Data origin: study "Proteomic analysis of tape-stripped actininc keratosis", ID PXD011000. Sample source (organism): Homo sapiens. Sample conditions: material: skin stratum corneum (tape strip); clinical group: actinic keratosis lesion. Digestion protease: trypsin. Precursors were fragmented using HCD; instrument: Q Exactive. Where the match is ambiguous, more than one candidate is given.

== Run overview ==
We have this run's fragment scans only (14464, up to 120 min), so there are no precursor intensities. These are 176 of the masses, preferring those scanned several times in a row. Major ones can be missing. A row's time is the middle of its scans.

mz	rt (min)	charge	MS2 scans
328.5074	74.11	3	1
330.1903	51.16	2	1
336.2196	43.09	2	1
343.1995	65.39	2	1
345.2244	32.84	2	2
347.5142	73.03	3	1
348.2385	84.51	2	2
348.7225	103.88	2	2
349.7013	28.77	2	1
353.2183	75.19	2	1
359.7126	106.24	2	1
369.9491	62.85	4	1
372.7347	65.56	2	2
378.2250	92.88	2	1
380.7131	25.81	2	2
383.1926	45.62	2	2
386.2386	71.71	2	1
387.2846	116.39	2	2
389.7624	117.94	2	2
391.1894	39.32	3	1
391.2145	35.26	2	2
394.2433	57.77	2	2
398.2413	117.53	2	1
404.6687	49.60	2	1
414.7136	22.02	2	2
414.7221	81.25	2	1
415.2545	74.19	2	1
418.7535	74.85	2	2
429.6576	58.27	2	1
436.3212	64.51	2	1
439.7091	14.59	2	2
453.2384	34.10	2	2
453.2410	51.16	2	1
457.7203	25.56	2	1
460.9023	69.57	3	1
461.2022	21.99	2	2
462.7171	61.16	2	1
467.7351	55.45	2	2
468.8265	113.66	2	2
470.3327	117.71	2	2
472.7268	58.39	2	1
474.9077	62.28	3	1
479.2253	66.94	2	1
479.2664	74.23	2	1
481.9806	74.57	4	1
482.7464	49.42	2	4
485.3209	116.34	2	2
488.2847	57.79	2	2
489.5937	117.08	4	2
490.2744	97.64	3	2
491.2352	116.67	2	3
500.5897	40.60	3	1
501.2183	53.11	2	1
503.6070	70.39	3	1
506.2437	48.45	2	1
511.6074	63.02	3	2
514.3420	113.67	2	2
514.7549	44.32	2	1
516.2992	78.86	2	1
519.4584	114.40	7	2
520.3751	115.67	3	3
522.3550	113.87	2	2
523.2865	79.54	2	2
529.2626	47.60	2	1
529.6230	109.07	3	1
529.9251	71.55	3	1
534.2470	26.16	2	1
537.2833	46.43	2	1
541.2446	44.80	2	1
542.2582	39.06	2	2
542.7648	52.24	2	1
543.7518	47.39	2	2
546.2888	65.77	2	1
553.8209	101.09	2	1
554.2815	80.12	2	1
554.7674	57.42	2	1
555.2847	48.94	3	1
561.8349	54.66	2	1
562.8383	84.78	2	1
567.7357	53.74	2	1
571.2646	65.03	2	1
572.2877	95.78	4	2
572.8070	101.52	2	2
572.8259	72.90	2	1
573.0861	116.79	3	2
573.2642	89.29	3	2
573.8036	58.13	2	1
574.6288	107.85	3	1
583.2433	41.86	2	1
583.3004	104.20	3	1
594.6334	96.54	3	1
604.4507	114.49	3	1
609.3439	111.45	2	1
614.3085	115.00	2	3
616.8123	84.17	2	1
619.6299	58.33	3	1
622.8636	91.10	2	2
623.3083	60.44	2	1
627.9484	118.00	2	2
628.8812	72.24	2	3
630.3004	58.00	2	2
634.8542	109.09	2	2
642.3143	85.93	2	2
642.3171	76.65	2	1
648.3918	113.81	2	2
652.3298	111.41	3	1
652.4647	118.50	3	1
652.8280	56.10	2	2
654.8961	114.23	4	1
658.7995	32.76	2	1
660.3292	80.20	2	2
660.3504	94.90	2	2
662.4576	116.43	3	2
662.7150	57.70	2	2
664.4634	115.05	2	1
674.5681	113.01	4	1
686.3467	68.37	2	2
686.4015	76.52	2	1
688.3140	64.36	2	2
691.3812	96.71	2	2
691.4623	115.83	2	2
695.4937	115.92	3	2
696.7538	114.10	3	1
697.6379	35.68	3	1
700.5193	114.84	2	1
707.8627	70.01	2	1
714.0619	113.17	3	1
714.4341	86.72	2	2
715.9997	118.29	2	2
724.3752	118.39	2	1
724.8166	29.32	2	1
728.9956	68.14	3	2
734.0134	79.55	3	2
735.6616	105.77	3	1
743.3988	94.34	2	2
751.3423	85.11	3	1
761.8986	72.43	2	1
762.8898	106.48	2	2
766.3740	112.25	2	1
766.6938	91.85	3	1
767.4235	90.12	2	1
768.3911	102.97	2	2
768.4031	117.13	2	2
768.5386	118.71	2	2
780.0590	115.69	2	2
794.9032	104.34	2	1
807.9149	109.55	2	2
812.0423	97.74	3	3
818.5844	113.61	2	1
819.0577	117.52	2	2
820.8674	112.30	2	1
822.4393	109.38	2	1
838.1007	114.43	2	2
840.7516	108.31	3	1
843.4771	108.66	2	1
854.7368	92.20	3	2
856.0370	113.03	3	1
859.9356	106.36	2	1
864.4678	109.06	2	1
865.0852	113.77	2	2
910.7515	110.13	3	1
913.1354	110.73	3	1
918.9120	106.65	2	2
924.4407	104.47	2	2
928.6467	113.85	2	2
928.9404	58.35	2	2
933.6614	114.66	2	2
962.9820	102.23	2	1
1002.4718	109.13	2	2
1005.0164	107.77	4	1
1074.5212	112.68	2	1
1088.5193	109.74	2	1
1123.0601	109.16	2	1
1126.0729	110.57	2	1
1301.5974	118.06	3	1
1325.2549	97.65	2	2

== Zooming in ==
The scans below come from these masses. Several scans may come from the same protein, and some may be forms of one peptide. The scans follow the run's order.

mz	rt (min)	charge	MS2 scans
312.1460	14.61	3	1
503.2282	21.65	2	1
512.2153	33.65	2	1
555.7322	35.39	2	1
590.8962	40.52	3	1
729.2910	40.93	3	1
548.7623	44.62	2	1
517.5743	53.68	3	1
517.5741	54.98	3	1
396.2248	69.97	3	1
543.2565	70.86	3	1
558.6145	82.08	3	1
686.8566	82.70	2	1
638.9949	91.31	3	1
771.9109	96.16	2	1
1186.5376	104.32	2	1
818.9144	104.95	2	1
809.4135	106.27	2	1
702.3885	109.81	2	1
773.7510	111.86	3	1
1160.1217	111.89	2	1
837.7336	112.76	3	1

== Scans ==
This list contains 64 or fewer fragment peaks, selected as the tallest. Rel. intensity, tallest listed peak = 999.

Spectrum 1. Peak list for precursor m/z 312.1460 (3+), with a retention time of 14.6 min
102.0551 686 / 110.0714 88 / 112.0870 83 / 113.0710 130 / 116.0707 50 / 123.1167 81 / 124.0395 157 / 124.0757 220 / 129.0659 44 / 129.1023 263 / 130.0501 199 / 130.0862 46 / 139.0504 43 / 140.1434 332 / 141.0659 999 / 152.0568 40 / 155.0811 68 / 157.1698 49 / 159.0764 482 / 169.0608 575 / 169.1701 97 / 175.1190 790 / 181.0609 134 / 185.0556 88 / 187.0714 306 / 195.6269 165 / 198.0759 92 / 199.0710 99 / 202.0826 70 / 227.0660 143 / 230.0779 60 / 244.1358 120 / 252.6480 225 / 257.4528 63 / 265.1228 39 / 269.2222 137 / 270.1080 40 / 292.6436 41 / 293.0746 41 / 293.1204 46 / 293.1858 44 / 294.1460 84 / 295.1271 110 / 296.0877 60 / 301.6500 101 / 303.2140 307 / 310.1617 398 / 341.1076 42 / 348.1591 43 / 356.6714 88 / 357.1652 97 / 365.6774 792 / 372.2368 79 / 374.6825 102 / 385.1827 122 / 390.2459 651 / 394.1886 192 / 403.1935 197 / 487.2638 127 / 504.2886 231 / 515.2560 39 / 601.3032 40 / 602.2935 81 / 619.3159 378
Candidates, best first: {"EGEDNSKR": "99%"}
Fragment ions:
  175.1190 y1
  303.2140 y2
  390.2459 y3
  195.6269 y3(2+)
  504.2886 y4
  252.6480 y4(2+)
  619.3159 y5
  310.1617 y5(2+)
  374.6825 y6(2+)
  403.1935 y7(2+)
  187.0714 b2
  372.2368 y3-18
  487.2638 y4-17
  244.1358 y4-17(2+)
  601.3032 y5-18
  602.2935 y5-17
  301.6500 y5-17(2+)
  365.6774 y6-18(2+)
  394.1886 y7-18(2+)
  169.0608 b2-18
  102.0551 a1
  159.0764 a2
  202.0826 int. NS
  230.0779 int. DN
  112.0870 imm(R-17)

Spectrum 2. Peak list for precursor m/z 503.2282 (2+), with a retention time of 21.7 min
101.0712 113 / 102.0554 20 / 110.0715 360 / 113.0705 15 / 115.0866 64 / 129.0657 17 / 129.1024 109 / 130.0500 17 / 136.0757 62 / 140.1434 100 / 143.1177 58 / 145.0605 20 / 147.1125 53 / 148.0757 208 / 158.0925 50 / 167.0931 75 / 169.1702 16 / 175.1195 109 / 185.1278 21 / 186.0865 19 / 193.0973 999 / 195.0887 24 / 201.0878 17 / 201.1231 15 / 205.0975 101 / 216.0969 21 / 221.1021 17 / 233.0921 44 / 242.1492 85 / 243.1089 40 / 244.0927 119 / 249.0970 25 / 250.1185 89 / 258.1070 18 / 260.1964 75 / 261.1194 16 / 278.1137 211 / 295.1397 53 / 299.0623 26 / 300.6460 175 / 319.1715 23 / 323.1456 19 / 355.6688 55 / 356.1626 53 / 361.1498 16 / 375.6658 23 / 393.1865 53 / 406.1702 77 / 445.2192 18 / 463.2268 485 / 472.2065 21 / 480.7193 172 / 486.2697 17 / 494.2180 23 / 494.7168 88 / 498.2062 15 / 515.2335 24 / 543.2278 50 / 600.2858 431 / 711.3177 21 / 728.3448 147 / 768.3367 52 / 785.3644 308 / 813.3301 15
Candidates, best first: {"(+57.02)-YGQHGSGSR": "85%"}
Fragment ions:
  175.1195 y1
  319.1715 y3
  463.2268 y5
  600.2858 y6
  300.6460 y6(2+)
  728.3448 y7
  785.3644 y8
  393.1865 y8(2+)
  278.1137 b2
  406.1702 b3
  543.2278 b4
  158.0925 y1-17
  445.2192 y5-18
  711.3177 y7-17
  355.6688 y7-18(2+)
  356.1626 y7-17(2+)
  768.3367 y8-17
  813.3301 b8-18
  193.0973 a1
  250.1185 a2
  515.2335 a4
  494.7168 prec-17(2+)
  145.0605 int. GS
  167.0931 int. HG-28
  186.0865 int. GQ
  195.0887 int. HG
  323.1456 int. GQH
  101.0712 imm(Q)
  110.0715 imm(H)
  136.0757 imm(Y)

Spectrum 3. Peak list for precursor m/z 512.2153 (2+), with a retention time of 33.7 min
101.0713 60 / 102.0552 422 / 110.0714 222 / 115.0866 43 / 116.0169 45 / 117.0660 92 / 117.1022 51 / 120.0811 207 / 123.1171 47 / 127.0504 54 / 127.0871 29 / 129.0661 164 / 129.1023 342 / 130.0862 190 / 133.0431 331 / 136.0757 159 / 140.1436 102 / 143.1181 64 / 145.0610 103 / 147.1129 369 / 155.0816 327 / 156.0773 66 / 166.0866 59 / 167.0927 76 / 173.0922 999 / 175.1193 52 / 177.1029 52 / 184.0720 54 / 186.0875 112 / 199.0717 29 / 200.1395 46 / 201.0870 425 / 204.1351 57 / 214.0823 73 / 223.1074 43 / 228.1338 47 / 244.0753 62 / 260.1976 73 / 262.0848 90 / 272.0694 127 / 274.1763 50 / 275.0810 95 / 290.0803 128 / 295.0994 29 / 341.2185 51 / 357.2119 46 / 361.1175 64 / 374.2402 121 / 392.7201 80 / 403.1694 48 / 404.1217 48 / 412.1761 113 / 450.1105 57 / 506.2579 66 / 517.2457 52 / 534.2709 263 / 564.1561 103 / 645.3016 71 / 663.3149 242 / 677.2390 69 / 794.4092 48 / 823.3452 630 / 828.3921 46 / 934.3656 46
Candidates, best first: {"AEC(+57.02)EC(+57.02)NIK": "99%"}
Fragment ions:
  147.1129 y1
  260.1976 y2
  374.2402 y3
  534.2709 y4
  663.3149 y5
  823.3452 y6
  412.1761 y6(2+)
  201.0870 b2
  361.1175 b3
  129.1023 y1-18
  130.0862 y1-17
  357.2119 y3-17
  517.2457 y4-17
  645.3016 y5-18
  403.1694 y6-18(2+)
  173.0922 a2
  200.1395 int. NI-28
  228.1338 int. NI
  262.0848 int. EC(+57.02)-28
  272.0694 int. EC(+57.02)-18
  275.0810 int. C(+57.02)N
  290.0803 int. EC(+57.02)
  404.1217 int. EC(+57.02)N
  450.1105 int. C(+57.02)EC(+57.02)
  564.1561 int. C(+57.02)EC(+57.02)N
  102.0552 imm(E)
  133.0431 imm(C(cam))

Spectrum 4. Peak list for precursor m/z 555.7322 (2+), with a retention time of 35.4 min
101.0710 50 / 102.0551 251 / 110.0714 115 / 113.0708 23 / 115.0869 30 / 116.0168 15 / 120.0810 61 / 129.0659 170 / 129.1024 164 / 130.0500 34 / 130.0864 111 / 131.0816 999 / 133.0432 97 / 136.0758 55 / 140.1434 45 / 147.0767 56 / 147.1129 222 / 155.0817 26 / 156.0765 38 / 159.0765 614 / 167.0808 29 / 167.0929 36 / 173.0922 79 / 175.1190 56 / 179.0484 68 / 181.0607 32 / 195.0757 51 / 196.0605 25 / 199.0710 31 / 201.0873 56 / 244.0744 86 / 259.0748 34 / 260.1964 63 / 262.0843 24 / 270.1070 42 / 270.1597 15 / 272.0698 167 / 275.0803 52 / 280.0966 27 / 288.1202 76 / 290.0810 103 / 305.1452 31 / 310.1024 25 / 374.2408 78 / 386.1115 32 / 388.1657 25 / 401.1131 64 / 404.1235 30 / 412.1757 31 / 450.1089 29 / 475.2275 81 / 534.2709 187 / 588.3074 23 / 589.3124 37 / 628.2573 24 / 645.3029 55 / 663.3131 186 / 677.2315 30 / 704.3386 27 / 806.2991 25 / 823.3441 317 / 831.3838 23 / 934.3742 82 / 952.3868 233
Compared with scan 3, this peptide measures about 87.03 Da heavier. Shared peaks include scan 3's y1, y2, y3, y4, y5, y6 and y6(2+). Shifted by that mass: that scan's b2 to 288.1202 (b3 here).
Candidates, best first: {"SAEC(+57.02)EC(+57.02)NIK": "99%"}
Fragment ions:
  147.1129 y1
  260.1964 y2
  374.2408 y3
  534.2709 y4
  663.3131 y5
  823.3441 y6
  412.1757 y6(2+)
  952.3868 y7
  159.0765 b2
  288.1202 b3
  129.1024 y1-18
  130.0864 y1-17
  645.3029 y5-18
  934.3742 y7-18
  270.1070 b3-18
  131.0816 a2
  173.0922 int. AE-28
  201.0873 int. AE
  262.0843 int. EC(+57.02)-28
  272.0698 int. EC(+57.02)-18
  275.0803 int. C(+57.02)N
  290.0810 int. EC(+57.02)
  386.1115 int. EC(+57.02)N-18
  388.1657 int. C(+57.02)NI
  404.1235 int. EC(+57.02)N
  450.1089 int. C(+57.02)EC(+57.02)
  102.0551 imm(E)
  133.0432 imm(C(cam))

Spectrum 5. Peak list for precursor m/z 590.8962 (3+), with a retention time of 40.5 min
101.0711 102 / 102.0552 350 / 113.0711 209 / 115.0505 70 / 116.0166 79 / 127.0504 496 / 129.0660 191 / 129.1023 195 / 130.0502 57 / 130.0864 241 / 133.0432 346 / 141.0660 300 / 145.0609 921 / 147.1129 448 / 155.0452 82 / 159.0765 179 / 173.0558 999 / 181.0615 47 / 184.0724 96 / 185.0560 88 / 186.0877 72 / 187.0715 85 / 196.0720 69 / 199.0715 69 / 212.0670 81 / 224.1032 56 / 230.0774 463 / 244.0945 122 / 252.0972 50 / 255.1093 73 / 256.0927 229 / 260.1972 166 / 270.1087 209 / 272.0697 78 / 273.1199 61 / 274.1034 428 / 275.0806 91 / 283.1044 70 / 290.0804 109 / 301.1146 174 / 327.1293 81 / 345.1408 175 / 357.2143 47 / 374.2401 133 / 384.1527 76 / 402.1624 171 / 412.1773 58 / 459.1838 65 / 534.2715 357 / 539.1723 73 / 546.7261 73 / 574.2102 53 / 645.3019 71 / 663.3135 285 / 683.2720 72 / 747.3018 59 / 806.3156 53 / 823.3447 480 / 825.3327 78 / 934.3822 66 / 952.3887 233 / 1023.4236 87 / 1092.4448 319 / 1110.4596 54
Candidates, best first: {"DGGAD(+57.02)GMSAEC(+57.02)EC(+57.02)NIK": "25%", "DGGADGM(+57.02)SAEC(+57.02)EC(+57.02)NIK": "25%", "(+57.02)-DGGADGMSAEC(+57.02)EC(+57.02)NIK": "5%"}
These differ only in where the modification sits.
Fragment ions under the best match:
  147.1129 y1
  260.1972 y2
  374.2401 y3
  534.2715 y4
  663.3135 y5
  823.3447 y6
  412.1773 y6(2+)
  952.3887 y7
  1023.4236 y8
  1110.4596 y9
  173.0558 b2
  230.0774 b3
  301.1146 b4
  129.1023 y1-18
  130.0864 y1-17
  357.2143 y3-17
  645.3019 y5-18
  806.3156 y6-17
  934.3822 y7-18
  1092.4448 y9-18
  546.7261 y9-18(2+)
  155.0452 b2-18
  212.0670 b3-18
  283.1044 b4-18
  145.0609 a2
  273.1199 a4
  101.0711 int. GA-28
  115.0505 int. GG
  129.0660 int. GA
  141.0660 int. SA-18
  159.0765 int. SA
  186.0877 int. GGA
  244.0945 int. AD(+57.02)
  272.0697 int. EC(+57.02)-18
  275.0806 int. C(+57.02)N
  290.0804 int. EC(+57.02)
  102.0552 imm(E)
  133.0432 imm(C(cam))

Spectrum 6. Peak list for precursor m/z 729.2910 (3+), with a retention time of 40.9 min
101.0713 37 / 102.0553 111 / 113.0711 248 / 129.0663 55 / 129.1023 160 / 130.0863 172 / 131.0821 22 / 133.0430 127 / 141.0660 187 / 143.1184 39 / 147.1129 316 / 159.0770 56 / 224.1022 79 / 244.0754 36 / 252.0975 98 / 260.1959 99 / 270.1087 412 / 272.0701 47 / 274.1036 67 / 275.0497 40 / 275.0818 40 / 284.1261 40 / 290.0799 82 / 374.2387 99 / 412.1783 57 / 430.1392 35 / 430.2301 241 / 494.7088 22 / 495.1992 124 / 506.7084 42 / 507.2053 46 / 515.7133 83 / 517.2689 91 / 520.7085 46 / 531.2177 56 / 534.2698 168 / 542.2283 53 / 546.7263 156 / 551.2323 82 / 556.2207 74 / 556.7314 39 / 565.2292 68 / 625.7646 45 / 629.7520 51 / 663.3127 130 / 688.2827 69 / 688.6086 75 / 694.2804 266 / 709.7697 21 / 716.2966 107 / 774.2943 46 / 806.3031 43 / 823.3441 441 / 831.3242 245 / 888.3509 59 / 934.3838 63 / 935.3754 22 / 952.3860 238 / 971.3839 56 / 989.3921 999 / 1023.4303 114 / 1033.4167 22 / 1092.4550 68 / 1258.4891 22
Candidates, best first: no reliable match

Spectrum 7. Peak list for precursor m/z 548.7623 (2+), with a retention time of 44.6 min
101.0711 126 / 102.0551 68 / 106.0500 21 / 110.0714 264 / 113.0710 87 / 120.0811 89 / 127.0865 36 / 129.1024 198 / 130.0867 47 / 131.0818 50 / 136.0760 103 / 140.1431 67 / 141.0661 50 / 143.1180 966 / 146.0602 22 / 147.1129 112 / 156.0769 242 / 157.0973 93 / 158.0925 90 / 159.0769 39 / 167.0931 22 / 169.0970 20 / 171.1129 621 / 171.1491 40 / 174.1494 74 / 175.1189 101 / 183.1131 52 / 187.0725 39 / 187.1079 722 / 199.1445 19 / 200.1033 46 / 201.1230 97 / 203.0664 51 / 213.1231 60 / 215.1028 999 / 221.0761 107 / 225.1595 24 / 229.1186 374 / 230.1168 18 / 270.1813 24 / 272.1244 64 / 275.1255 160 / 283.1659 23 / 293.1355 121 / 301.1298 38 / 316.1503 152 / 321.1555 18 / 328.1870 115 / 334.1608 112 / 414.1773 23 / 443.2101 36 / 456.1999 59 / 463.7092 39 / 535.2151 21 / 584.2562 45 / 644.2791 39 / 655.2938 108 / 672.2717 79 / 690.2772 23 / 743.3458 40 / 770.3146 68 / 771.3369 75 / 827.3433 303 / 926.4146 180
Candidates, best first: {"AVVGDAQYHH": "99%"}
Fragment ions:
  156.0769 y1
  293.1355 y2
  456.1999 y3
  584.2562 y4
  655.2938 y5
  770.3146 y6
  827.3433 y7
  414.1773 y7(2+)
  926.4146 y8
  463.7092 y8(2+)
  171.1129 b2
  270.1813 b3
  275.1255 y2-18
  143.1180 a2
  272.1244 int. VGD
  101.0711 imm(Q)
  110.0714 imm(H)
  136.0760 imm(Y)

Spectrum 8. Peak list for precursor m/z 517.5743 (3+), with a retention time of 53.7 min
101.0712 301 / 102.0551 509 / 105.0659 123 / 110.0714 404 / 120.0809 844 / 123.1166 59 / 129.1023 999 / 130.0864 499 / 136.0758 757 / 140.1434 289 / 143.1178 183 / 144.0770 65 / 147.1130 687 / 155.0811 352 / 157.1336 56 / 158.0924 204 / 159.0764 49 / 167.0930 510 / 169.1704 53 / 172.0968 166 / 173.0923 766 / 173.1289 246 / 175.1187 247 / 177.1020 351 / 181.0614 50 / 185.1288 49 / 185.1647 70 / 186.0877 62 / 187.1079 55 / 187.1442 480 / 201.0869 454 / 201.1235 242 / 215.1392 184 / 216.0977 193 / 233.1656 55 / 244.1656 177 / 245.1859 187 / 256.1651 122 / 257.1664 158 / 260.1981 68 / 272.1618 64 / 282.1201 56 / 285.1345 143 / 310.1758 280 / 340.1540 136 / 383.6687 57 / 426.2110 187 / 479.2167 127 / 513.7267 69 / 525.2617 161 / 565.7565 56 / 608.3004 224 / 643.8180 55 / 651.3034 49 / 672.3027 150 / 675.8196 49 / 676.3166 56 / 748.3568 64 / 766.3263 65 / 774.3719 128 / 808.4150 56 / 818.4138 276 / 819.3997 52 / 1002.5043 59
Candidates, best first: {"AEFH(+57.02)HSIM(+15.99)SQYK": "35%", "AEFHH(+57.02)SIM(+15.99)SQYK": "35%"}
These differ only in where the modification sits.
Fragment ions under the best match:
  147.1130 y1
  310.1758 y2
  525.2617 y4
  672.3027 y5
  675.8196 y10(2+)
  201.0869 b2
  340.1540 b5(2+)
  766.3263 b6
  383.6687 b6(2+)
  513.7267 b8(2+)
  129.1023 y1-18
  130.0864 y1-17
  608.3004 y5-64
  808.4150 y7-64
  643.8180 y10-64(2+)
  173.0923 a2
  479.2167 int. FH(+57.02)H
  101.0712 imm(Q)
  102.0551 imm(E)
  110.0714 imm(H)
  120.0809 imm(F)
  136.0758 imm(Y)
  676.3166 y10(2+) 13C

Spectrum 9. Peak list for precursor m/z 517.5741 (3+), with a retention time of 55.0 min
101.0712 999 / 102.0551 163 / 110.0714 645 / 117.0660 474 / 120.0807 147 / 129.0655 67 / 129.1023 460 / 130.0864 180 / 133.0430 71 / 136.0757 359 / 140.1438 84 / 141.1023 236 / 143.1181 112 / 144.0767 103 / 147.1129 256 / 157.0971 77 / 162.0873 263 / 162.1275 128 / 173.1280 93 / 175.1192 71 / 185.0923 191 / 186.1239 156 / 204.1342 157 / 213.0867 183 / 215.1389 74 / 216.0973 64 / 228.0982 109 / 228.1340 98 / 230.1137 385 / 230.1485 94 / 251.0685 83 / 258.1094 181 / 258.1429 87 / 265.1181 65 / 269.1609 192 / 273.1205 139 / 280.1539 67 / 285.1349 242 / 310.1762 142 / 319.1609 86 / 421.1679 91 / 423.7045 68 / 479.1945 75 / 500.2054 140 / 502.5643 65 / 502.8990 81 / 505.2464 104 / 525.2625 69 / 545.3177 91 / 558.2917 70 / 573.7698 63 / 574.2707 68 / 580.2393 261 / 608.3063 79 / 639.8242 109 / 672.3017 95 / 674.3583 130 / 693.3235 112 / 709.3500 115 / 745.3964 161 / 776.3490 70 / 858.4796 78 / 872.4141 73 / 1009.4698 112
Candidates, best first: {"(+57.02)-AEFHHSIM(+15.99)SQYK": "65%", "AE(+57.02)FHHSIM(+15.99)SQYK": "15%"}
These differ only in where the modification sits.
Fragment ions under the best match:
  147.1129 y1
  310.1762 y2
  525.2625 y4
  672.3017 y5
  872.4141 y7
  1009.4698 y8
  505.2464 y8(2+)
  573.7698 y9(2+)
  129.0655 b1
  258.1094 b2
  129.1023 y1-18
  130.0864 y1-17
  608.3063 y5-64
  101.0712 a1
  230.1137 a2
  102.0551 imm(E)
  110.0714 imm(H)
  120.0807 imm(F)
  136.0757 imm(Y)
  574.2707 y9(2+) 13C

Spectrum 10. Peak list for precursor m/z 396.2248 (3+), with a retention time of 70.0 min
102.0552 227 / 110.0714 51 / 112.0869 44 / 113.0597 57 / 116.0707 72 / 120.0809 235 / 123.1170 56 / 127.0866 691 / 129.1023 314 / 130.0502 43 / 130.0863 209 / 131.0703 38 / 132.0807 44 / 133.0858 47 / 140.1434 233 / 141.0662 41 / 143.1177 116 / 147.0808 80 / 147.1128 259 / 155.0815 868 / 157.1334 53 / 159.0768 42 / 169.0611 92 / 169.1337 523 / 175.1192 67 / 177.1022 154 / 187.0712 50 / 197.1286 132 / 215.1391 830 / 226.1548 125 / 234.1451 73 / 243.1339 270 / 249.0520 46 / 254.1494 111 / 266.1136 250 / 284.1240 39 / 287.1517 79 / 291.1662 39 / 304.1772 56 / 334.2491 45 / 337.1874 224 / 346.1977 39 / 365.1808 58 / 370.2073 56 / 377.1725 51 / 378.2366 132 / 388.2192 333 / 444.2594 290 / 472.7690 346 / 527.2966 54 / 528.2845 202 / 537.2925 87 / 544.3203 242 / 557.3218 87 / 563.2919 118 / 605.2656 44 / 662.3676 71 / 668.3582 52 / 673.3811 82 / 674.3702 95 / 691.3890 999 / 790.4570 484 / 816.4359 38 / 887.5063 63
Candidates, best first: {"IEGPVFRPGSK": "99%"}
Fragment ions:
  147.1128 y1
  234.1451 y2
  291.1662 y3
  388.2192 y4
  544.3203 y5
  691.3890 y6
  346.1977 y6(2+)
  790.4570 y7
  887.5063 y8
  444.2594 y8(2+)
  472.7690 y9(2+)
  537.2925 y10(2+)
  243.1339 b2
  129.1023 y1-18
  130.0863 y1-17
  370.2073 y4-18
  527.2966 y5-17
  673.3811 y6-18
  528.2845 y10-18(2+)
  215.1391 a2
  127.0866 int. GP-28
  155.0815 int. GP
  159.0768 int. EG-28
  169.0611 int. EG-18
  169.1337 int. PV-28
  187.0712 int. EG
  197.1286 int. PV
  254.1494 int. GPV
  266.1136 int. EGP-18
  284.1240 int. EGP
  304.1772 int. FR
  102.0552 imm(E)
  112.0869 imm(R-17)
  120.0809 imm(F)

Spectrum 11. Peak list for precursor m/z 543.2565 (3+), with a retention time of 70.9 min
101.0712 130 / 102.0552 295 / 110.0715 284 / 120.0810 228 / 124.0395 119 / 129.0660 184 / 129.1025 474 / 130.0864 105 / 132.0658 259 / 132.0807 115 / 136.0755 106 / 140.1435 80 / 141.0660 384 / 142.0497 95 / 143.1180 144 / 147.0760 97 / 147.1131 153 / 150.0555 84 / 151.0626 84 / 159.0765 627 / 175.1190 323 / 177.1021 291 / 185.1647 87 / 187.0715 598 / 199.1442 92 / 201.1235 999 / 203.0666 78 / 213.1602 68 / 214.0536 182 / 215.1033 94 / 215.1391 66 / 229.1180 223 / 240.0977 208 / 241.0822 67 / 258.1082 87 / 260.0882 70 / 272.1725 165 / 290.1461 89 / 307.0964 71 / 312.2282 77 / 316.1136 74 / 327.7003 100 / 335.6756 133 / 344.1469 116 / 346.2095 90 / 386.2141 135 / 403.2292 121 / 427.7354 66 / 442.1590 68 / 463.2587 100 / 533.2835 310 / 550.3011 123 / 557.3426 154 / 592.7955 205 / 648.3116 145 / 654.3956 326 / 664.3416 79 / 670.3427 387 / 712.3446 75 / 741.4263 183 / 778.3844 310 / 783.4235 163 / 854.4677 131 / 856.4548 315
Candidates, best first: {"GEEQGSDAALHFNPR": "99%"}
Fragment ions:
  175.1190 y1
  272.1725 y2
  386.2141 y3
  533.2835 y4
  670.3427 y5
  335.6756 y5(2+)
  783.4235 y6
  854.4677 y7
  427.7354 y7(2+)
  463.2587 y8(2+)
  592.7955 y11(2+)
  187.0715 b2
  316.1136 b3
  648.3116 y12-17(2+)
  712.3446 y13-18(2+)
  159.0765 a2
  258.1082 int. DAA
  260.0882 int. GSD
  101.0712 imm(Q)
  102.0552 imm(E)
  110.0715 imm(H)
  120.0810 imm(F)

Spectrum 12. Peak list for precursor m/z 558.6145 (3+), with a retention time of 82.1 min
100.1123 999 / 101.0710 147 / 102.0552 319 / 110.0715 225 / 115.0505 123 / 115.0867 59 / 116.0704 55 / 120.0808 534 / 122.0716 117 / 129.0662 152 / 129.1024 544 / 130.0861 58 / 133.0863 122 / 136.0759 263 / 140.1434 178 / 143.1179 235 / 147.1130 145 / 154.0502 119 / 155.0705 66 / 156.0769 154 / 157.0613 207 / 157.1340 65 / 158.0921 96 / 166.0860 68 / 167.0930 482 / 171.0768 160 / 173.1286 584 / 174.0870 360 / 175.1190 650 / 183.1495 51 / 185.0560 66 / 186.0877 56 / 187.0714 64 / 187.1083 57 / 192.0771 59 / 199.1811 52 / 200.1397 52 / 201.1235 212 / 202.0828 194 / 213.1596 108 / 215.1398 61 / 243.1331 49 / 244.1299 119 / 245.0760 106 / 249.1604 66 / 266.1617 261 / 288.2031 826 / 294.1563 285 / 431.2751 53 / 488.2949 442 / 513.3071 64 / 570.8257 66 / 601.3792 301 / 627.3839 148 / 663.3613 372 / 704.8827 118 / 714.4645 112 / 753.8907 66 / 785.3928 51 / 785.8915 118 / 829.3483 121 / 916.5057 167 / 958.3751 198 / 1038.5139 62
Candidates, best first: {"NSM(+15.99)GQDLERPLELR": "99%"}
Fragment ions:
  175.1190 y1
  288.2031 y2
  627.3839 y5
  513.3071 y8(2+)
  570.8257 y9(2+)
  663.3613 y11(2+)
  202.0828 b2
  158.0921 y1-17
  185.0560 b2-17
  174.0870 a2
  101.0710 imm(Q)
  102.0552 imm(E)

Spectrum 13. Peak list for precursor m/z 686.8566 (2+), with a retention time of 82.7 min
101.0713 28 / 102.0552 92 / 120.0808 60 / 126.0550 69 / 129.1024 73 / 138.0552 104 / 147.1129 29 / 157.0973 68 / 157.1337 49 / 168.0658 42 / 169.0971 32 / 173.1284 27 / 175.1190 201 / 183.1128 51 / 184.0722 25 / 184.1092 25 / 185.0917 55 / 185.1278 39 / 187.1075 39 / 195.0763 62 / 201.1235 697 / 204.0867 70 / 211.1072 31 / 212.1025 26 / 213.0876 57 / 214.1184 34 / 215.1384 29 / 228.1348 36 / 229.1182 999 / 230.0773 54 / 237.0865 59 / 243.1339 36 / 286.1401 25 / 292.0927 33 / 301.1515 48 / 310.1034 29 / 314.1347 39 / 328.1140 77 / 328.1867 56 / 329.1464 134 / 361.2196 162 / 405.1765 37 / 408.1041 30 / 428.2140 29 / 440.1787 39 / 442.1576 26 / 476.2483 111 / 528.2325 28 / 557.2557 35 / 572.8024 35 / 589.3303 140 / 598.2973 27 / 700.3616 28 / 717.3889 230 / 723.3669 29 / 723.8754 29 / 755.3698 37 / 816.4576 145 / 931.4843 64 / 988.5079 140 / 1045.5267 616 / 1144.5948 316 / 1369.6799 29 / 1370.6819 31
Candidates, best first: {"VEVGGDVQLDSVR": "99%"}
Fragment ions:
  175.1190 y1
  361.2196 y3
  476.2483 y4
  589.3303 y5
  717.3889 y6
  816.4576 y7
  931.4843 y8
  988.5079 y9
  1045.5267 y10
  1144.5948 y11
  572.8024 y11(2+)
  229.1182 b2
  328.1867 b3
  557.2557 b6
  700.3616 y6-17
  211.1072 b2-18
  201.1235 a2
  129.1024 int. VG-28
  157.0973 int. VG
  169.0971 int. SV-18
  187.1075 int. SV
  214.1184 int. VGG
  228.1348 int. VQ
  230.0773 int. GGD
  286.1401 int. EVG
  329.1464 int. VGGD
  101.0713 imm(Q)
  102.0552 imm(E)

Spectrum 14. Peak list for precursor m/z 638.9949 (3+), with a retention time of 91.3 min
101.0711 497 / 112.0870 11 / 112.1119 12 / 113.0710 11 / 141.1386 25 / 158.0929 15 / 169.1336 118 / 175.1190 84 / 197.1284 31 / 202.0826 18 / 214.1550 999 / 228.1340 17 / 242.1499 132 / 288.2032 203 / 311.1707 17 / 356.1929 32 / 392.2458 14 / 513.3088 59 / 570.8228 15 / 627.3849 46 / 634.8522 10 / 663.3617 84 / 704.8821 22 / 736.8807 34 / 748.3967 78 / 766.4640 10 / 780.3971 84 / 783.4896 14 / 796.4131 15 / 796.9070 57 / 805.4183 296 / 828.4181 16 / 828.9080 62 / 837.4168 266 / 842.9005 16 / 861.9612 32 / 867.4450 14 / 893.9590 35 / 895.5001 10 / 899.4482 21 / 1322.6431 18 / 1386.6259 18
Against scan 12, this peptide measures about 241.14 Da heavier. Recurring here: that scan's y1, y2, y5, y8(2+), y9(2+) and y11(2+).
Candidates, best first: {"(+57.02)-ALNSM(+15.99)GQDLERPLELR": "85%"}
Fragment ions:
  175.1190 y1
  288.2032 y2
  627.3849 y5
  783.4896 y6
  392.2458 y6(2+)
  513.3088 y8(2+)
  570.8228 y9(2+)
  634.8522 y10(2+)
  663.3617 y11(2+)
  736.8807 y12(2+)
  780.3971 y13(2+)
  837.4168 y14(2+)
  893.9590 y15(2+)
  242.1499 b2
  356.1929 b3
  158.0929 y1-17
  766.4640 y6-17
  895.5001 y7-17
  704.8821 y12-64(2+)
  748.3967 y13-64(2+)
  805.4183 y14-64(2+)
  828.4181 y14-18(2+)
  828.9080 y14-17(2+)
  861.9612 y15-64(2+)
  101.0711 a1
  214.1550 a2
  202.0826 int. NS
  228.1340 int. LN
  112.0870 imm(R-17)

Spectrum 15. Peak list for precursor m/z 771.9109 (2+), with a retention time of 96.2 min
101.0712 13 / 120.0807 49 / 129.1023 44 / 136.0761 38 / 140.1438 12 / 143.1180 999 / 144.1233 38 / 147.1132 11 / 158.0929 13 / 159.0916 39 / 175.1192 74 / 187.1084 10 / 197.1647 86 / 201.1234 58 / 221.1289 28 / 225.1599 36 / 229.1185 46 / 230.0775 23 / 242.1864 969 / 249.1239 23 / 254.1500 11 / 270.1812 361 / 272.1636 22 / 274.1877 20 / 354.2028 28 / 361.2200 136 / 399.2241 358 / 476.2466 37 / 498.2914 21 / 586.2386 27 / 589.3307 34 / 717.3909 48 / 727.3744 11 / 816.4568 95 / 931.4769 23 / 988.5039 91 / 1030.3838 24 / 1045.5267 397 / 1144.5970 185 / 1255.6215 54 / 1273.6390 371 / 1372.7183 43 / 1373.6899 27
Relative to scan 13, the neutral mass is about 170.11 Da heavier. The peaks in common include that scan's y4, y5, y6, y7, y8, y9, y10 and y11. Moved by the same mass: scan 13's b2 to 399.2241 (b3 here), b3 to 498.2914 (b4 here).
Candidates, best first: {"(+57.02)-LVEVGGDVQLDSVR": "80%"}
Fragment ions:
  175.1192 y1
  274.1877 y2
  361.2200 y3
  476.2466 y4
  589.3307 y5
  717.3909 y6
  816.4568 y7
  931.4769 y8
  988.5039 y9
  1045.5267 y10
  1144.5970 y11
  1273.6390 y12
  1372.7183 y13
  270.1812 b2
  399.2241 b3
  498.2914 b4
  158.0929 y1-17
  1255.6215 y12-18
  143.1180 a1
  242.1864 a2
  187.1084 int. SV
  201.1234 int. VE-28
  229.1185 int. VE
  230.0775 int. GGD
  101.0712 imm(Q)
  144.1233 a1 13C

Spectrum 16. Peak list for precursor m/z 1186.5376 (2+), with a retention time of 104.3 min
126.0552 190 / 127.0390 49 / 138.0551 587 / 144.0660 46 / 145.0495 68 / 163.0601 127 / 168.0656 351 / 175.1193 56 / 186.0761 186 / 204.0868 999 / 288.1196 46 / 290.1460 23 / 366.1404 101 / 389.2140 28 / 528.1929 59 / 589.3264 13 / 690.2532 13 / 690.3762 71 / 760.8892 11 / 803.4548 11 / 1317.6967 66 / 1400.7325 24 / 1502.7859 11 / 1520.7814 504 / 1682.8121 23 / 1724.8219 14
Candidates, best first: {"TGEIN(+1054.37)ITSIVDR": "90%"}
Fragment ions:
  175.1193 y1
  290.1460 y2
  389.2140 y3
  589.3264 y5
  690.3762 y6
  803.4548 y7
  288.1196 b3
  138.0551 HexNAc fragment
  144.0660 HexNAc fragment
  168.0656 HexNAc-2H2O
  186.0761 HexNAc-H2O
  204.0868 HexNAc
  366.1404 HexHexNAc
  528.1929 Hex2HexNAc
  760.8892 Y1(2+)
  1317.6967 Y0
  1520.7814 Y1

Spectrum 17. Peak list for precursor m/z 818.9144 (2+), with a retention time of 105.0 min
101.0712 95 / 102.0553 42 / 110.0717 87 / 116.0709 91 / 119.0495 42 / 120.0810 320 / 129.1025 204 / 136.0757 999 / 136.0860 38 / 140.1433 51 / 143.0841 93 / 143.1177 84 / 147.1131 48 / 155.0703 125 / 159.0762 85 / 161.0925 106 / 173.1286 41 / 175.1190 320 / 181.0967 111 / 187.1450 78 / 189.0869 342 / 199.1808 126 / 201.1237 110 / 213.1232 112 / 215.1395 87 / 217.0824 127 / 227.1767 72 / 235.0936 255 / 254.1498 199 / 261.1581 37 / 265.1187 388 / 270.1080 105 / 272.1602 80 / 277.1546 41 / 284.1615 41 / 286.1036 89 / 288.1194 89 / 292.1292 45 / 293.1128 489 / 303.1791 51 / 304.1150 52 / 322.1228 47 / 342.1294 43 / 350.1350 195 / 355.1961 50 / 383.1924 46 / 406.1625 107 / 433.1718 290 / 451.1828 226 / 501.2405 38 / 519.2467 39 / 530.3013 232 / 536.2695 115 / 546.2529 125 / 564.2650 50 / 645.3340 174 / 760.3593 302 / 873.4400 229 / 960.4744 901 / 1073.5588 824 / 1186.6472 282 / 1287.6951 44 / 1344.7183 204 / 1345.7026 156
Candidates, best first: {"YQ(+0.98)GTILSIDDNLQR": "98%"}
Fragment ions:
  175.1190 y1
  303.1791 y2
  530.3013 y4
  645.3340 y5
  760.3593 y6
  873.4400 y7
  960.4744 y8
  1073.5588 y9
  1186.6472 y10
  1287.6951 y11
  1344.7183 y12
  293.1128 b2
  350.1350 b3
  451.1828 b4
  564.2650 b5
  433.1718 b4-18
  546.2529 b5-18
  265.1187 a2
  536.2695 a5
  159.0762 int. GT
  173.1286 int. LS-28
  187.1450 int. TI-28
  199.1808 int. IL-28
  201.1237 int. LS
  215.1395 int. TI
  227.1767 int. IL
  254.1498 int. GTI-18
  270.1080 int. Q(+0.98)GT-18
  272.1602 int. GTI
  288.1194 int. Q(+0.98)GT
  101.0712 imm(Q)
  136.0757 imm(Y)

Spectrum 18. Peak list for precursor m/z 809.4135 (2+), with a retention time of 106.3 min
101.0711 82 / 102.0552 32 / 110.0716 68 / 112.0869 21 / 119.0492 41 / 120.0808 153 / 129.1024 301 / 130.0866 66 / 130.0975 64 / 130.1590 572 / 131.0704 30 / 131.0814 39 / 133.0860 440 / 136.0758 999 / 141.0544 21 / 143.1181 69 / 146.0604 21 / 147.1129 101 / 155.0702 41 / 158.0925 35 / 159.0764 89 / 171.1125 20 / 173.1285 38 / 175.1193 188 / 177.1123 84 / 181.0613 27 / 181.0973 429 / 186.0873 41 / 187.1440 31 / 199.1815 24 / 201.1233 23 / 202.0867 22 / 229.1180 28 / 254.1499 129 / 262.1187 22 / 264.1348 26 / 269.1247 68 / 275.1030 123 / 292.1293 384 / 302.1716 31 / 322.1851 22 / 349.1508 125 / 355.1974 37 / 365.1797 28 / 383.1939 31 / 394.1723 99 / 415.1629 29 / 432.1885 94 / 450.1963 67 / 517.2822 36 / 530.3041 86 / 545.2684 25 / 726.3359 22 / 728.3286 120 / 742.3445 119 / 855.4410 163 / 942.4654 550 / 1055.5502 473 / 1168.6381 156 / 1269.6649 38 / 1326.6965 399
Candidates, best first: {"YQGTILSID(-18.01)DNLQR": "45%", "YQGTILSIDD(-18.01)NLQR": "45%"}
These differ only in where the modification sits.
Fragment ions under the best match:
  175.1193 y1
  530.3041 y4
  742.3445 y6
  855.4410 y7
  942.4654 y8
  1055.5502 y9
  1168.6381 y10
  1269.6649 y11
  1326.6965 y12
  292.1293 b2
  349.1508 b3
  450.1963 b4
  158.0925 y1-17
  275.1030 b2-17
  432.1885 b4-18
  545.2684 b5-18
  264.1348 a2
  131.0814 int. GT-28
  159.0764 int. GT
  173.1285 int. LS-28
  186.0873 int. QG
  201.1233 int. LS
  101.0711 imm(Q)
  112.0869 imm(R-17)
  136.0758 imm(Y)

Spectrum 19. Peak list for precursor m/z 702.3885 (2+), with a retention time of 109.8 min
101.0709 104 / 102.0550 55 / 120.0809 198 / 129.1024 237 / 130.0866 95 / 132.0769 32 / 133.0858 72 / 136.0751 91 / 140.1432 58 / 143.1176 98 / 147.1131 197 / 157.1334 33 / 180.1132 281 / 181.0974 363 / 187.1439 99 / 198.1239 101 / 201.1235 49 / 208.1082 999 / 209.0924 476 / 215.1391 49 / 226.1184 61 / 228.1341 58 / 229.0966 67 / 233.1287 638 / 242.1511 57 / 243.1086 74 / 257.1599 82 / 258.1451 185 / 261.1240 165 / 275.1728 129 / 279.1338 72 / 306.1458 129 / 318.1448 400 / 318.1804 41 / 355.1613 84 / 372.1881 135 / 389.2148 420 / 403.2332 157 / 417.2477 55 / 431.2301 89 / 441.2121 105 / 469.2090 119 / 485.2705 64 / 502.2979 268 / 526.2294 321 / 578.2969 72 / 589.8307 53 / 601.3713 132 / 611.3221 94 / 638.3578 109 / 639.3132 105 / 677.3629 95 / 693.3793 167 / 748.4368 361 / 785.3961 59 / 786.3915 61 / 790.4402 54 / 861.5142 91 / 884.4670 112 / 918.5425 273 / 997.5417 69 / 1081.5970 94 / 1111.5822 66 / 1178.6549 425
Candidates, best first: {"QPPYGIFVINQK": "99%"}
Fragment ions:
  147.1131 y1
  275.1728 y2
  389.2148 y3
  502.2979 y4
  601.3713 y5
  748.4368 y6
  861.5142 y7
  918.5425 y8
  1081.5970 y9
  1178.6549 y10
  589.8307 y10(2+)
  638.3578 y11(2+)
  226.1184 b2
  129.1024 y1-18
  130.0866 y1-17
  257.1599 y2-18
  258.1451 y2-17
  372.1881 y3-17
  485.2705 y4-17
  208.1082 b2-18
  209.0924 b2-17
  306.1458 b3-17
  469.2090 b4-17
  526.2294 b5-17
  639.3132 b6-17
  785.3961 b7-18
  786.3915 b7-17
  884.4670 b8-18
  997.5417 b9-18
  1111.5822 b10-18
  101.0709 a1
  198.1239 a2
  693.3793 prec-18(2+)
  228.1341 int. IN
  233.1287 int. PY-28
  243.1086 int. NQ
  261.1240 int. PY
  318.1448 int. PYG
  318.1804 int. GIF
  417.2477 int. GIFV
  431.2301 int. PYGI
  578.2969 int. PYGIF
  677.3629 int. PYGIFV
  120.0809 imm(F)
  136.0751 imm(Y)

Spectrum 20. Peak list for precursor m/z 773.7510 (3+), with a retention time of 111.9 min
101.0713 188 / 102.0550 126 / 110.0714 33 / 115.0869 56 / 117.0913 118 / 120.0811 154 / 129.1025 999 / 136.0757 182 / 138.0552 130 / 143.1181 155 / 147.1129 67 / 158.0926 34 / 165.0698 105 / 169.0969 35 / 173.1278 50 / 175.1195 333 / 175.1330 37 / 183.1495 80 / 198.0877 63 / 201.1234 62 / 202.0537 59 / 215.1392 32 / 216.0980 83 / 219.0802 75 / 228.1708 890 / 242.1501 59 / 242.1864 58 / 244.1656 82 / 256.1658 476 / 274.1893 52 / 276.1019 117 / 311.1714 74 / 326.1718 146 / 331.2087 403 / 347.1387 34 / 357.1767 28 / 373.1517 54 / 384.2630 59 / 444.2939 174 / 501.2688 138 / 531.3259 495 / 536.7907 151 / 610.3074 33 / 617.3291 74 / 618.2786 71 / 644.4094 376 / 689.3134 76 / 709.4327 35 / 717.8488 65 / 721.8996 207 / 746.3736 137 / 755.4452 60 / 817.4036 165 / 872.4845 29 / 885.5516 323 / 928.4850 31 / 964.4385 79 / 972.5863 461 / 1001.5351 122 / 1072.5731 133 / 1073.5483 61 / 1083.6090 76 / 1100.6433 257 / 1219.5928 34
Candidates, best first: {"(+57.02)-VVKPLDYEAM(+15.99)QSLQLSIGVR": "55%"}
Fragment ions:
  175.1195 y1
  274.1893 y2
  331.2087 y3
  444.2939 y4
  531.3259 y5
  644.4094 y6
  885.5516 y8
  972.5863 y9
  1100.6433 y10
  256.1658 b2
  384.2630 b3
  709.4327 b6
  872.4845 b7
  1001.5351 b8
  501.2688 b8(2+)
  1072.5731 b9
  536.7907 b9(2+)
  1219.5928 b10
  610.3074 b10(2+)
  717.8488 b12(2+)
  158.0926 y1-17
  755.4452 y7-17
  1083.6090 y10-17
  129.1025 a1
  228.1708 a2
  173.1278 int. SL-28
  198.0877 int. QS-18
  201.1234 int. SL
  216.0980 int. QS
  219.0802 int. AM(+15.99)
  242.1501 int. LQ
  276.1019 int. M(+15.99)Q
  326.1718 int. PLD
  347.1387 int. AM(+15.99)Q
  618.2786 int. PLDYE
  689.3134 int. PLDYEA
  101.0713 imm(Q)
  102.0550 imm(E)
  136.0757 imm(Y)

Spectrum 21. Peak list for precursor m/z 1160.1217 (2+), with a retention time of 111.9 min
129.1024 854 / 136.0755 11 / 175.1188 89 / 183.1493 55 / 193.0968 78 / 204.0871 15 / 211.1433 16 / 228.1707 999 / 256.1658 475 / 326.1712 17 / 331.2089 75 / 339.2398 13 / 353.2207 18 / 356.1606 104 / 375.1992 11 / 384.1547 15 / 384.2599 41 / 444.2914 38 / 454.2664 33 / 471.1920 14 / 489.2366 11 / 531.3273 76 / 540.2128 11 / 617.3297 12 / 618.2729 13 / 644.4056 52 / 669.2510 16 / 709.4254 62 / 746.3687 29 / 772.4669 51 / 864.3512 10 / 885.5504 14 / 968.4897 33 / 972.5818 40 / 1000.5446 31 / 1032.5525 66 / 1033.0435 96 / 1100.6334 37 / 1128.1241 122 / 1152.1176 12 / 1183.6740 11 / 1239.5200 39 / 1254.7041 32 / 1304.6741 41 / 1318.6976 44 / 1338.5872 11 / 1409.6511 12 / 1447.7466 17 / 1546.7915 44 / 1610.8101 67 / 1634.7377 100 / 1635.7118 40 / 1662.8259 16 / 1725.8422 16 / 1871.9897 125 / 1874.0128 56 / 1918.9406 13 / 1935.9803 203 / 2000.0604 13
Candidates, best first: {"(+57.02)-VVKPLDYEAM(+15.99)QSLQLSIGVR": "70%"}
Fragment ions:
  175.1188 y1
  331.2089 y3
  444.2914 y4
  531.3273 y5
  644.4056 y6
  772.4669 y7
  885.5504 y8
  972.5818 y9
  1100.6334 y10
  1318.6976 y12
  1447.7466 y13
  1610.8101 y14
  1725.8422 y15
  1935.9803 y17
  968.4897 y17(2+)
  1032.5525 y18(2+)
  256.1658 b2
  384.2599 b3
  709.4254 b6
  1183.6740 y11-64
  1871.9897 y17-64
  1918.9406 y17-17
  1000.5446 y18-64(2+)
  129.1024 a1
  228.1707 a2
  1128.1241 prec-64(2+)
  183.1493 int. PL-28
  211.1433 int. PL
  326.1712 int. PLD
  339.2398 int. KPL
  454.2664 int. KPLD
  489.2366 int. PLDY
  618.2729 int. PLDYE
  136.0755 imm(Y)

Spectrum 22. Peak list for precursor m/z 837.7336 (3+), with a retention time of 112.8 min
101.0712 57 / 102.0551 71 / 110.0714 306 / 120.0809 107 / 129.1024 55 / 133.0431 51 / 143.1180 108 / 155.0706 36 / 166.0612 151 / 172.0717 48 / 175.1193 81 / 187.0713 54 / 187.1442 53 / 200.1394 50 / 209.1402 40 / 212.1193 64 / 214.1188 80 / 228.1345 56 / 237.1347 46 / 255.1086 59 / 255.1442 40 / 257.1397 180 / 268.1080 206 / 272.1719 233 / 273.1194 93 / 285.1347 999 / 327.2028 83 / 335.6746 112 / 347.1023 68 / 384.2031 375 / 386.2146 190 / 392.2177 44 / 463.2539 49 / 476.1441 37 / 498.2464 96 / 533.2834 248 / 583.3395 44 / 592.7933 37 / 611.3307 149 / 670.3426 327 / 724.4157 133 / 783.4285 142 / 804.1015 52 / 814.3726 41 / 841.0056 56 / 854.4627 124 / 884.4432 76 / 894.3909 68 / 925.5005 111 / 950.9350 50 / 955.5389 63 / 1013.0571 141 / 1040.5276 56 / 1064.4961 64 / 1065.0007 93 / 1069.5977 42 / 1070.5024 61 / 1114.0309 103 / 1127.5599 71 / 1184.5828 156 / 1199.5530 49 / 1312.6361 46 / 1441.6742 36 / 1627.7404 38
Relative to scan 11, the neutral mass is about 883.43 Da heavier. The peaks in common include scan 11's y3, y4, y5, y5(2+), y6, y7, y8(2+) and y11(2+). Shifted by that mass: scan 11's b2 to 1070.5024 (b9 here), b3 to 1199.5530 (b10 here).
Candidates, best first: {"FHVNLLC(+57.02)GEEQGSDAALHFNPR": "99%"}
Fragment ions:
  175.1193 y1
  272.1719 y2
  386.2146 y3
  533.2834 y4
  670.3426 y5
  335.6746 y5(2+)
  783.4285 y6
  392.2177 y6(2+)
  854.4627 y7
  925.5005 y8
  463.2539 y8(2+)
  1040.5276 y9
  1127.5599 y10
  1184.5828 y11
  592.7933 y11(2+)
  1312.6361 y12
  1441.6742 y13
  1627.7404 y15
  814.3726 y15(2+)
  894.3909 y16(2+)
  950.9350 y17(2+)
  1064.4961 y19(2+)
  1114.0309 y20(2+)
  285.1347 b2
  384.2031 b3
  498.2464 b4
  611.3307 b5
  724.4157 b6
  884.4432 b7
  1070.5024 b9
  1199.5530 b10
  255.1442 y2-17
  257.1397 a2
  583.3395 a5
  187.0713 int. GE
  200.1394 int. NL-28
  209.1402 int. HV-28
  214.1188 int. VN
  228.1345 int. NL
  237.1347 int. HV
  255.1086 int. QGS-18
  273.1194 int. QGS
  327.2028 int. VNL
  347.1023 int. C(+57.02)GE
  476.1441 int. C(+57.02)GEE
  101.0712 imm(Q)
  102.0551 imm(E)
  110.0714 imm(H)
  120.0809 imm(F)
  133.0431 imm(C(cam))
  1065.0007 y19(2+) 13C

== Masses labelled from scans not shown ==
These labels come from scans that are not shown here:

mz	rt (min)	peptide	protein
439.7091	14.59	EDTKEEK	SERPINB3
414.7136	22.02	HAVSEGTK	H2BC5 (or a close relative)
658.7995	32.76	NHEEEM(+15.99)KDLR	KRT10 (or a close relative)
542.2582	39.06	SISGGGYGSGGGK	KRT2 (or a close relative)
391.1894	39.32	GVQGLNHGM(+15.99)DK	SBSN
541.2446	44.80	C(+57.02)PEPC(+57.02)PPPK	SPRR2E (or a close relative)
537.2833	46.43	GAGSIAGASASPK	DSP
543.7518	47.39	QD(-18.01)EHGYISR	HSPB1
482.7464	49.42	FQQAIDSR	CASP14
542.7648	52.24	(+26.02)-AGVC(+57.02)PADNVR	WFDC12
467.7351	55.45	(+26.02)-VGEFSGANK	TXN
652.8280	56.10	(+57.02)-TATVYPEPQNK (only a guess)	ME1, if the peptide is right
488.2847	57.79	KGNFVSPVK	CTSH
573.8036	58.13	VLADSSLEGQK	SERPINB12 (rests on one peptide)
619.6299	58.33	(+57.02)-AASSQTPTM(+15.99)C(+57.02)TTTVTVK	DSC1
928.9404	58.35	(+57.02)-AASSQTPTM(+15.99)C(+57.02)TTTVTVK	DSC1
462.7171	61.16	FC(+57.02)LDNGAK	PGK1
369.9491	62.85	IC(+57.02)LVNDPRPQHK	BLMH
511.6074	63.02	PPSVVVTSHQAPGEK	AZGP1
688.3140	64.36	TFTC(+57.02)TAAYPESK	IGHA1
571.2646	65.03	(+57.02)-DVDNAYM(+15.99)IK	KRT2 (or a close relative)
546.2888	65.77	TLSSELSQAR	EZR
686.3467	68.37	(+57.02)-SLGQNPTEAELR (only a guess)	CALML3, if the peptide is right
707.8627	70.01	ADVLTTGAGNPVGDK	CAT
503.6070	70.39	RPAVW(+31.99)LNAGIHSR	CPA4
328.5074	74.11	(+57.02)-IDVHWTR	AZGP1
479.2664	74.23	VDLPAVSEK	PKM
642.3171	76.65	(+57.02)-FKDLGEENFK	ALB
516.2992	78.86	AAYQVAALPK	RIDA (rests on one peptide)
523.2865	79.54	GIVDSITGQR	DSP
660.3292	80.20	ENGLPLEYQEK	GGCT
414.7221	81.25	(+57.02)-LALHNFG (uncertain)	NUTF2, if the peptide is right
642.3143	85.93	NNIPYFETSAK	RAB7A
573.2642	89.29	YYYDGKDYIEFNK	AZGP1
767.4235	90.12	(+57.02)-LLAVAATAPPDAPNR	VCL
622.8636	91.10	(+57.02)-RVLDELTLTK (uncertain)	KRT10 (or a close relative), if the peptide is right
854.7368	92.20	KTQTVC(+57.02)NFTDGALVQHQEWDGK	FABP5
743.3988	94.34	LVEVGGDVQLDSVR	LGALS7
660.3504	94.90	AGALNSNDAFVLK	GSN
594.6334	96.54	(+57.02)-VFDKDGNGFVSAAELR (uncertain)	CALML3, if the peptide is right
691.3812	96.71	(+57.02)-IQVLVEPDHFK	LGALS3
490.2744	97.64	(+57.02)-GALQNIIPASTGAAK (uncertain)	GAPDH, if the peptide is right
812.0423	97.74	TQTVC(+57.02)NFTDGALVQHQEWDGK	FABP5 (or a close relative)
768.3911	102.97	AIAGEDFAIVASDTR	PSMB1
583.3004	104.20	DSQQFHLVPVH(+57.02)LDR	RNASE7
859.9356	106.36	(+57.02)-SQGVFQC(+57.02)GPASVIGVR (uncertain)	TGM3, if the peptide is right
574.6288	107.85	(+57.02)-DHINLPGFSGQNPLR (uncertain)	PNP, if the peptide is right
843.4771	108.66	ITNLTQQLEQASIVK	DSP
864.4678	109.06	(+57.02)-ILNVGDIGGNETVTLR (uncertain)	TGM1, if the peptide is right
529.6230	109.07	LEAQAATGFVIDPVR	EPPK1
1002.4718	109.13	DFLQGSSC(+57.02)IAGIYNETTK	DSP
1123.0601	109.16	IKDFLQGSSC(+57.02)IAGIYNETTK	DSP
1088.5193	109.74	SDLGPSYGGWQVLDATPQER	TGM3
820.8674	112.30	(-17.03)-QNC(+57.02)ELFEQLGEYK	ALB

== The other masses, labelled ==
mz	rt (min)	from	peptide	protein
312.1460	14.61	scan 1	EGEDNSKR	DSG1 (or a close relative)
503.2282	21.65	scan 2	(+57.02)-YGQHGSGSR	HRNR
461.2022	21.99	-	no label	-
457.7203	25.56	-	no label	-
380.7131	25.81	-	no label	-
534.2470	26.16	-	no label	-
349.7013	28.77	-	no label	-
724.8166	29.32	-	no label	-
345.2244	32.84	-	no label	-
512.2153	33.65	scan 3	AEC(+57.02)EC(+57.02)NIK	DSG1
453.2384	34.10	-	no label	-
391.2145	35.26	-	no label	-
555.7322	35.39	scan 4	SAEC(+57.02)EC(+57.02)NIK	DSG1
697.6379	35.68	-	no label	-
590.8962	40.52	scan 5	DGGAD(+57.02)GMSAEC(+57.02)EC(+57.02)NIK (only a guess)	DSG1, if the peptide is right
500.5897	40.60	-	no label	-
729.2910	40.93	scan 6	no label	-
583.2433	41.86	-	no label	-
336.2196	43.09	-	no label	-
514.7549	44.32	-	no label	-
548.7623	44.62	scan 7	AVVGDAQYHH	LGALS7
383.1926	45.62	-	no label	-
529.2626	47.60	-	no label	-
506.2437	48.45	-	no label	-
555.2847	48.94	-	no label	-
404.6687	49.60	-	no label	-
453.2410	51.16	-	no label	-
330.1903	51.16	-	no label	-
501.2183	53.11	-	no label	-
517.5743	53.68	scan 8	AEFH(+57.02)HSIM(+15.99)SQYK (only a guess)	DSG1, if the peptide is right
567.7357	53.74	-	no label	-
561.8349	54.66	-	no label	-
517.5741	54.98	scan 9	(+57.02)-AEFHHSIM(+15.99)SQYK (site uncertain)	DSG1
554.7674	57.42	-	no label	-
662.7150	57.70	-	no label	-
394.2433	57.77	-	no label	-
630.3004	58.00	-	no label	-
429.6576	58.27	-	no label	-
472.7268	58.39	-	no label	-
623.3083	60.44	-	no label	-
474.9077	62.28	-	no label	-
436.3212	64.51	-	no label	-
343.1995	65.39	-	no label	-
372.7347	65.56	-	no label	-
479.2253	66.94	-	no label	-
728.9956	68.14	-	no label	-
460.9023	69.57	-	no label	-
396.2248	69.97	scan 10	IEGPVFRPGSK	DSG1
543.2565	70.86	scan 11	GEEQGSDAALHFNPR	LGALS7
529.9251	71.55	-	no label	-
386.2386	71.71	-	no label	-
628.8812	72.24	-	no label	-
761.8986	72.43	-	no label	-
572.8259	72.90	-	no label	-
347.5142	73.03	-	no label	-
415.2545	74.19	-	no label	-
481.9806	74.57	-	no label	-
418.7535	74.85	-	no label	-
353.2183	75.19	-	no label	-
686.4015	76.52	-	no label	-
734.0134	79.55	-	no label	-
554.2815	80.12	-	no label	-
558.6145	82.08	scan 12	NSM(+15.99)GQDLERPLELR	DSG1
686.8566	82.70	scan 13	VEVGGDVQLDSVR	LGALS7
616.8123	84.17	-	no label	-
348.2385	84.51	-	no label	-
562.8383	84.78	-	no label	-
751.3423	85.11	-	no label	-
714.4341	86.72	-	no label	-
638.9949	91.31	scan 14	(+57.02)-ALNSM(+15.99)GQDLERPLELR	DSG1
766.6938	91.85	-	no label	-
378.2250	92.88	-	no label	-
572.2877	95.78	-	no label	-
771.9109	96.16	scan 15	(+57.02)-LVEVGGDVQLDSVR (uncertain)	LGALS7, if the peptide is right
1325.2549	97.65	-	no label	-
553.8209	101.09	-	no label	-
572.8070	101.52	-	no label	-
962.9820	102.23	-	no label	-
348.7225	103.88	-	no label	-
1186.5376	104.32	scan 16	TGEIN(+1054.37)ITSIVDR	DSG1
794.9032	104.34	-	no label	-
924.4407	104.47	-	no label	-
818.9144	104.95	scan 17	YQ(+0.98)GTILSIDDNLQR	DSG1
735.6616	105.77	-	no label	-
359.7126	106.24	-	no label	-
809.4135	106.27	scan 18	YQGTILSID(-18.01)DNLQR (site uncertain)	DSG1
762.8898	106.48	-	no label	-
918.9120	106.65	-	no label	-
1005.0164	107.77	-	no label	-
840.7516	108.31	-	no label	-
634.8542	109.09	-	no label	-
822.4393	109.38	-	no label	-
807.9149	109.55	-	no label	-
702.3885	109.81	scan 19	QPPYGIFVINQK	DSG1
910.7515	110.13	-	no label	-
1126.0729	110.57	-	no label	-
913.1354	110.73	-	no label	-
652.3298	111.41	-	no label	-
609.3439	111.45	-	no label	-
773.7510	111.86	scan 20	(+57.02)-VVKPLDYEAM(+15.99)QSLQLSIGVR (uncertain)	DSG1, if the peptide is right
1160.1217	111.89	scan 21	(+57.02)-VVKPLDYEAM(+15.99)QSLQLSIGVR (uncertain)	DSG1, if the peptide is right
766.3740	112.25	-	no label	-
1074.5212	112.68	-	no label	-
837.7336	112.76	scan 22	FHVNLLC(+57.02)GEEQGSDAALHFNPR	LGALS7
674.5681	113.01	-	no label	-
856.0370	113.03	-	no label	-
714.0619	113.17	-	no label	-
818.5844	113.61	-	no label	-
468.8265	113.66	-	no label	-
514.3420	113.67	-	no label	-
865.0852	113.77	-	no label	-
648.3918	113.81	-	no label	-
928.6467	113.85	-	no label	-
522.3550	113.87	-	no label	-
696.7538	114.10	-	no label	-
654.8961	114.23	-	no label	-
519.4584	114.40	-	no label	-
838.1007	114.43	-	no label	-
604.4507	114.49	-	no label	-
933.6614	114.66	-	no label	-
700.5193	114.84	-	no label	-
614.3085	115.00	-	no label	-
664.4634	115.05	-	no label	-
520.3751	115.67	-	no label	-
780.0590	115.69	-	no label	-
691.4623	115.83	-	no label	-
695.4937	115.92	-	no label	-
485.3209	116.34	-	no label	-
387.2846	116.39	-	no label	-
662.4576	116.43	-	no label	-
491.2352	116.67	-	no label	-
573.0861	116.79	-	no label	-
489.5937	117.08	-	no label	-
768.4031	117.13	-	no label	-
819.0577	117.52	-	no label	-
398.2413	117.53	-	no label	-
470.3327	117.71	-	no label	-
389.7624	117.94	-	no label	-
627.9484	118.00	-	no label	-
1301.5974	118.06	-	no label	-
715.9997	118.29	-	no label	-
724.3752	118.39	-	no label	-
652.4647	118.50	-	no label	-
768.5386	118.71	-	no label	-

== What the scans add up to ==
- Scans 1, 3, 4, 9, 10, 12, 14, 16, 17, 18 and 19: 10 peptides of Desmoglein-1 (DSG1, Q02413). These scans cover residues 60-67, 94-117, 129-144, 250-258, 355-366, 380-390 and 460-473 of its 1049 residues. 1 of the peptides could also come from a close relative. Scans 5, 8, 20 and 21 may belong here too.
- Scans 7, 11, 13 and 22: 4 peptides of Galectin-7 (LGALS7, P47929). These scans cover residues 33-54, 100-109 and 122-134 of its 136 residues. Scan 15 may belong here too.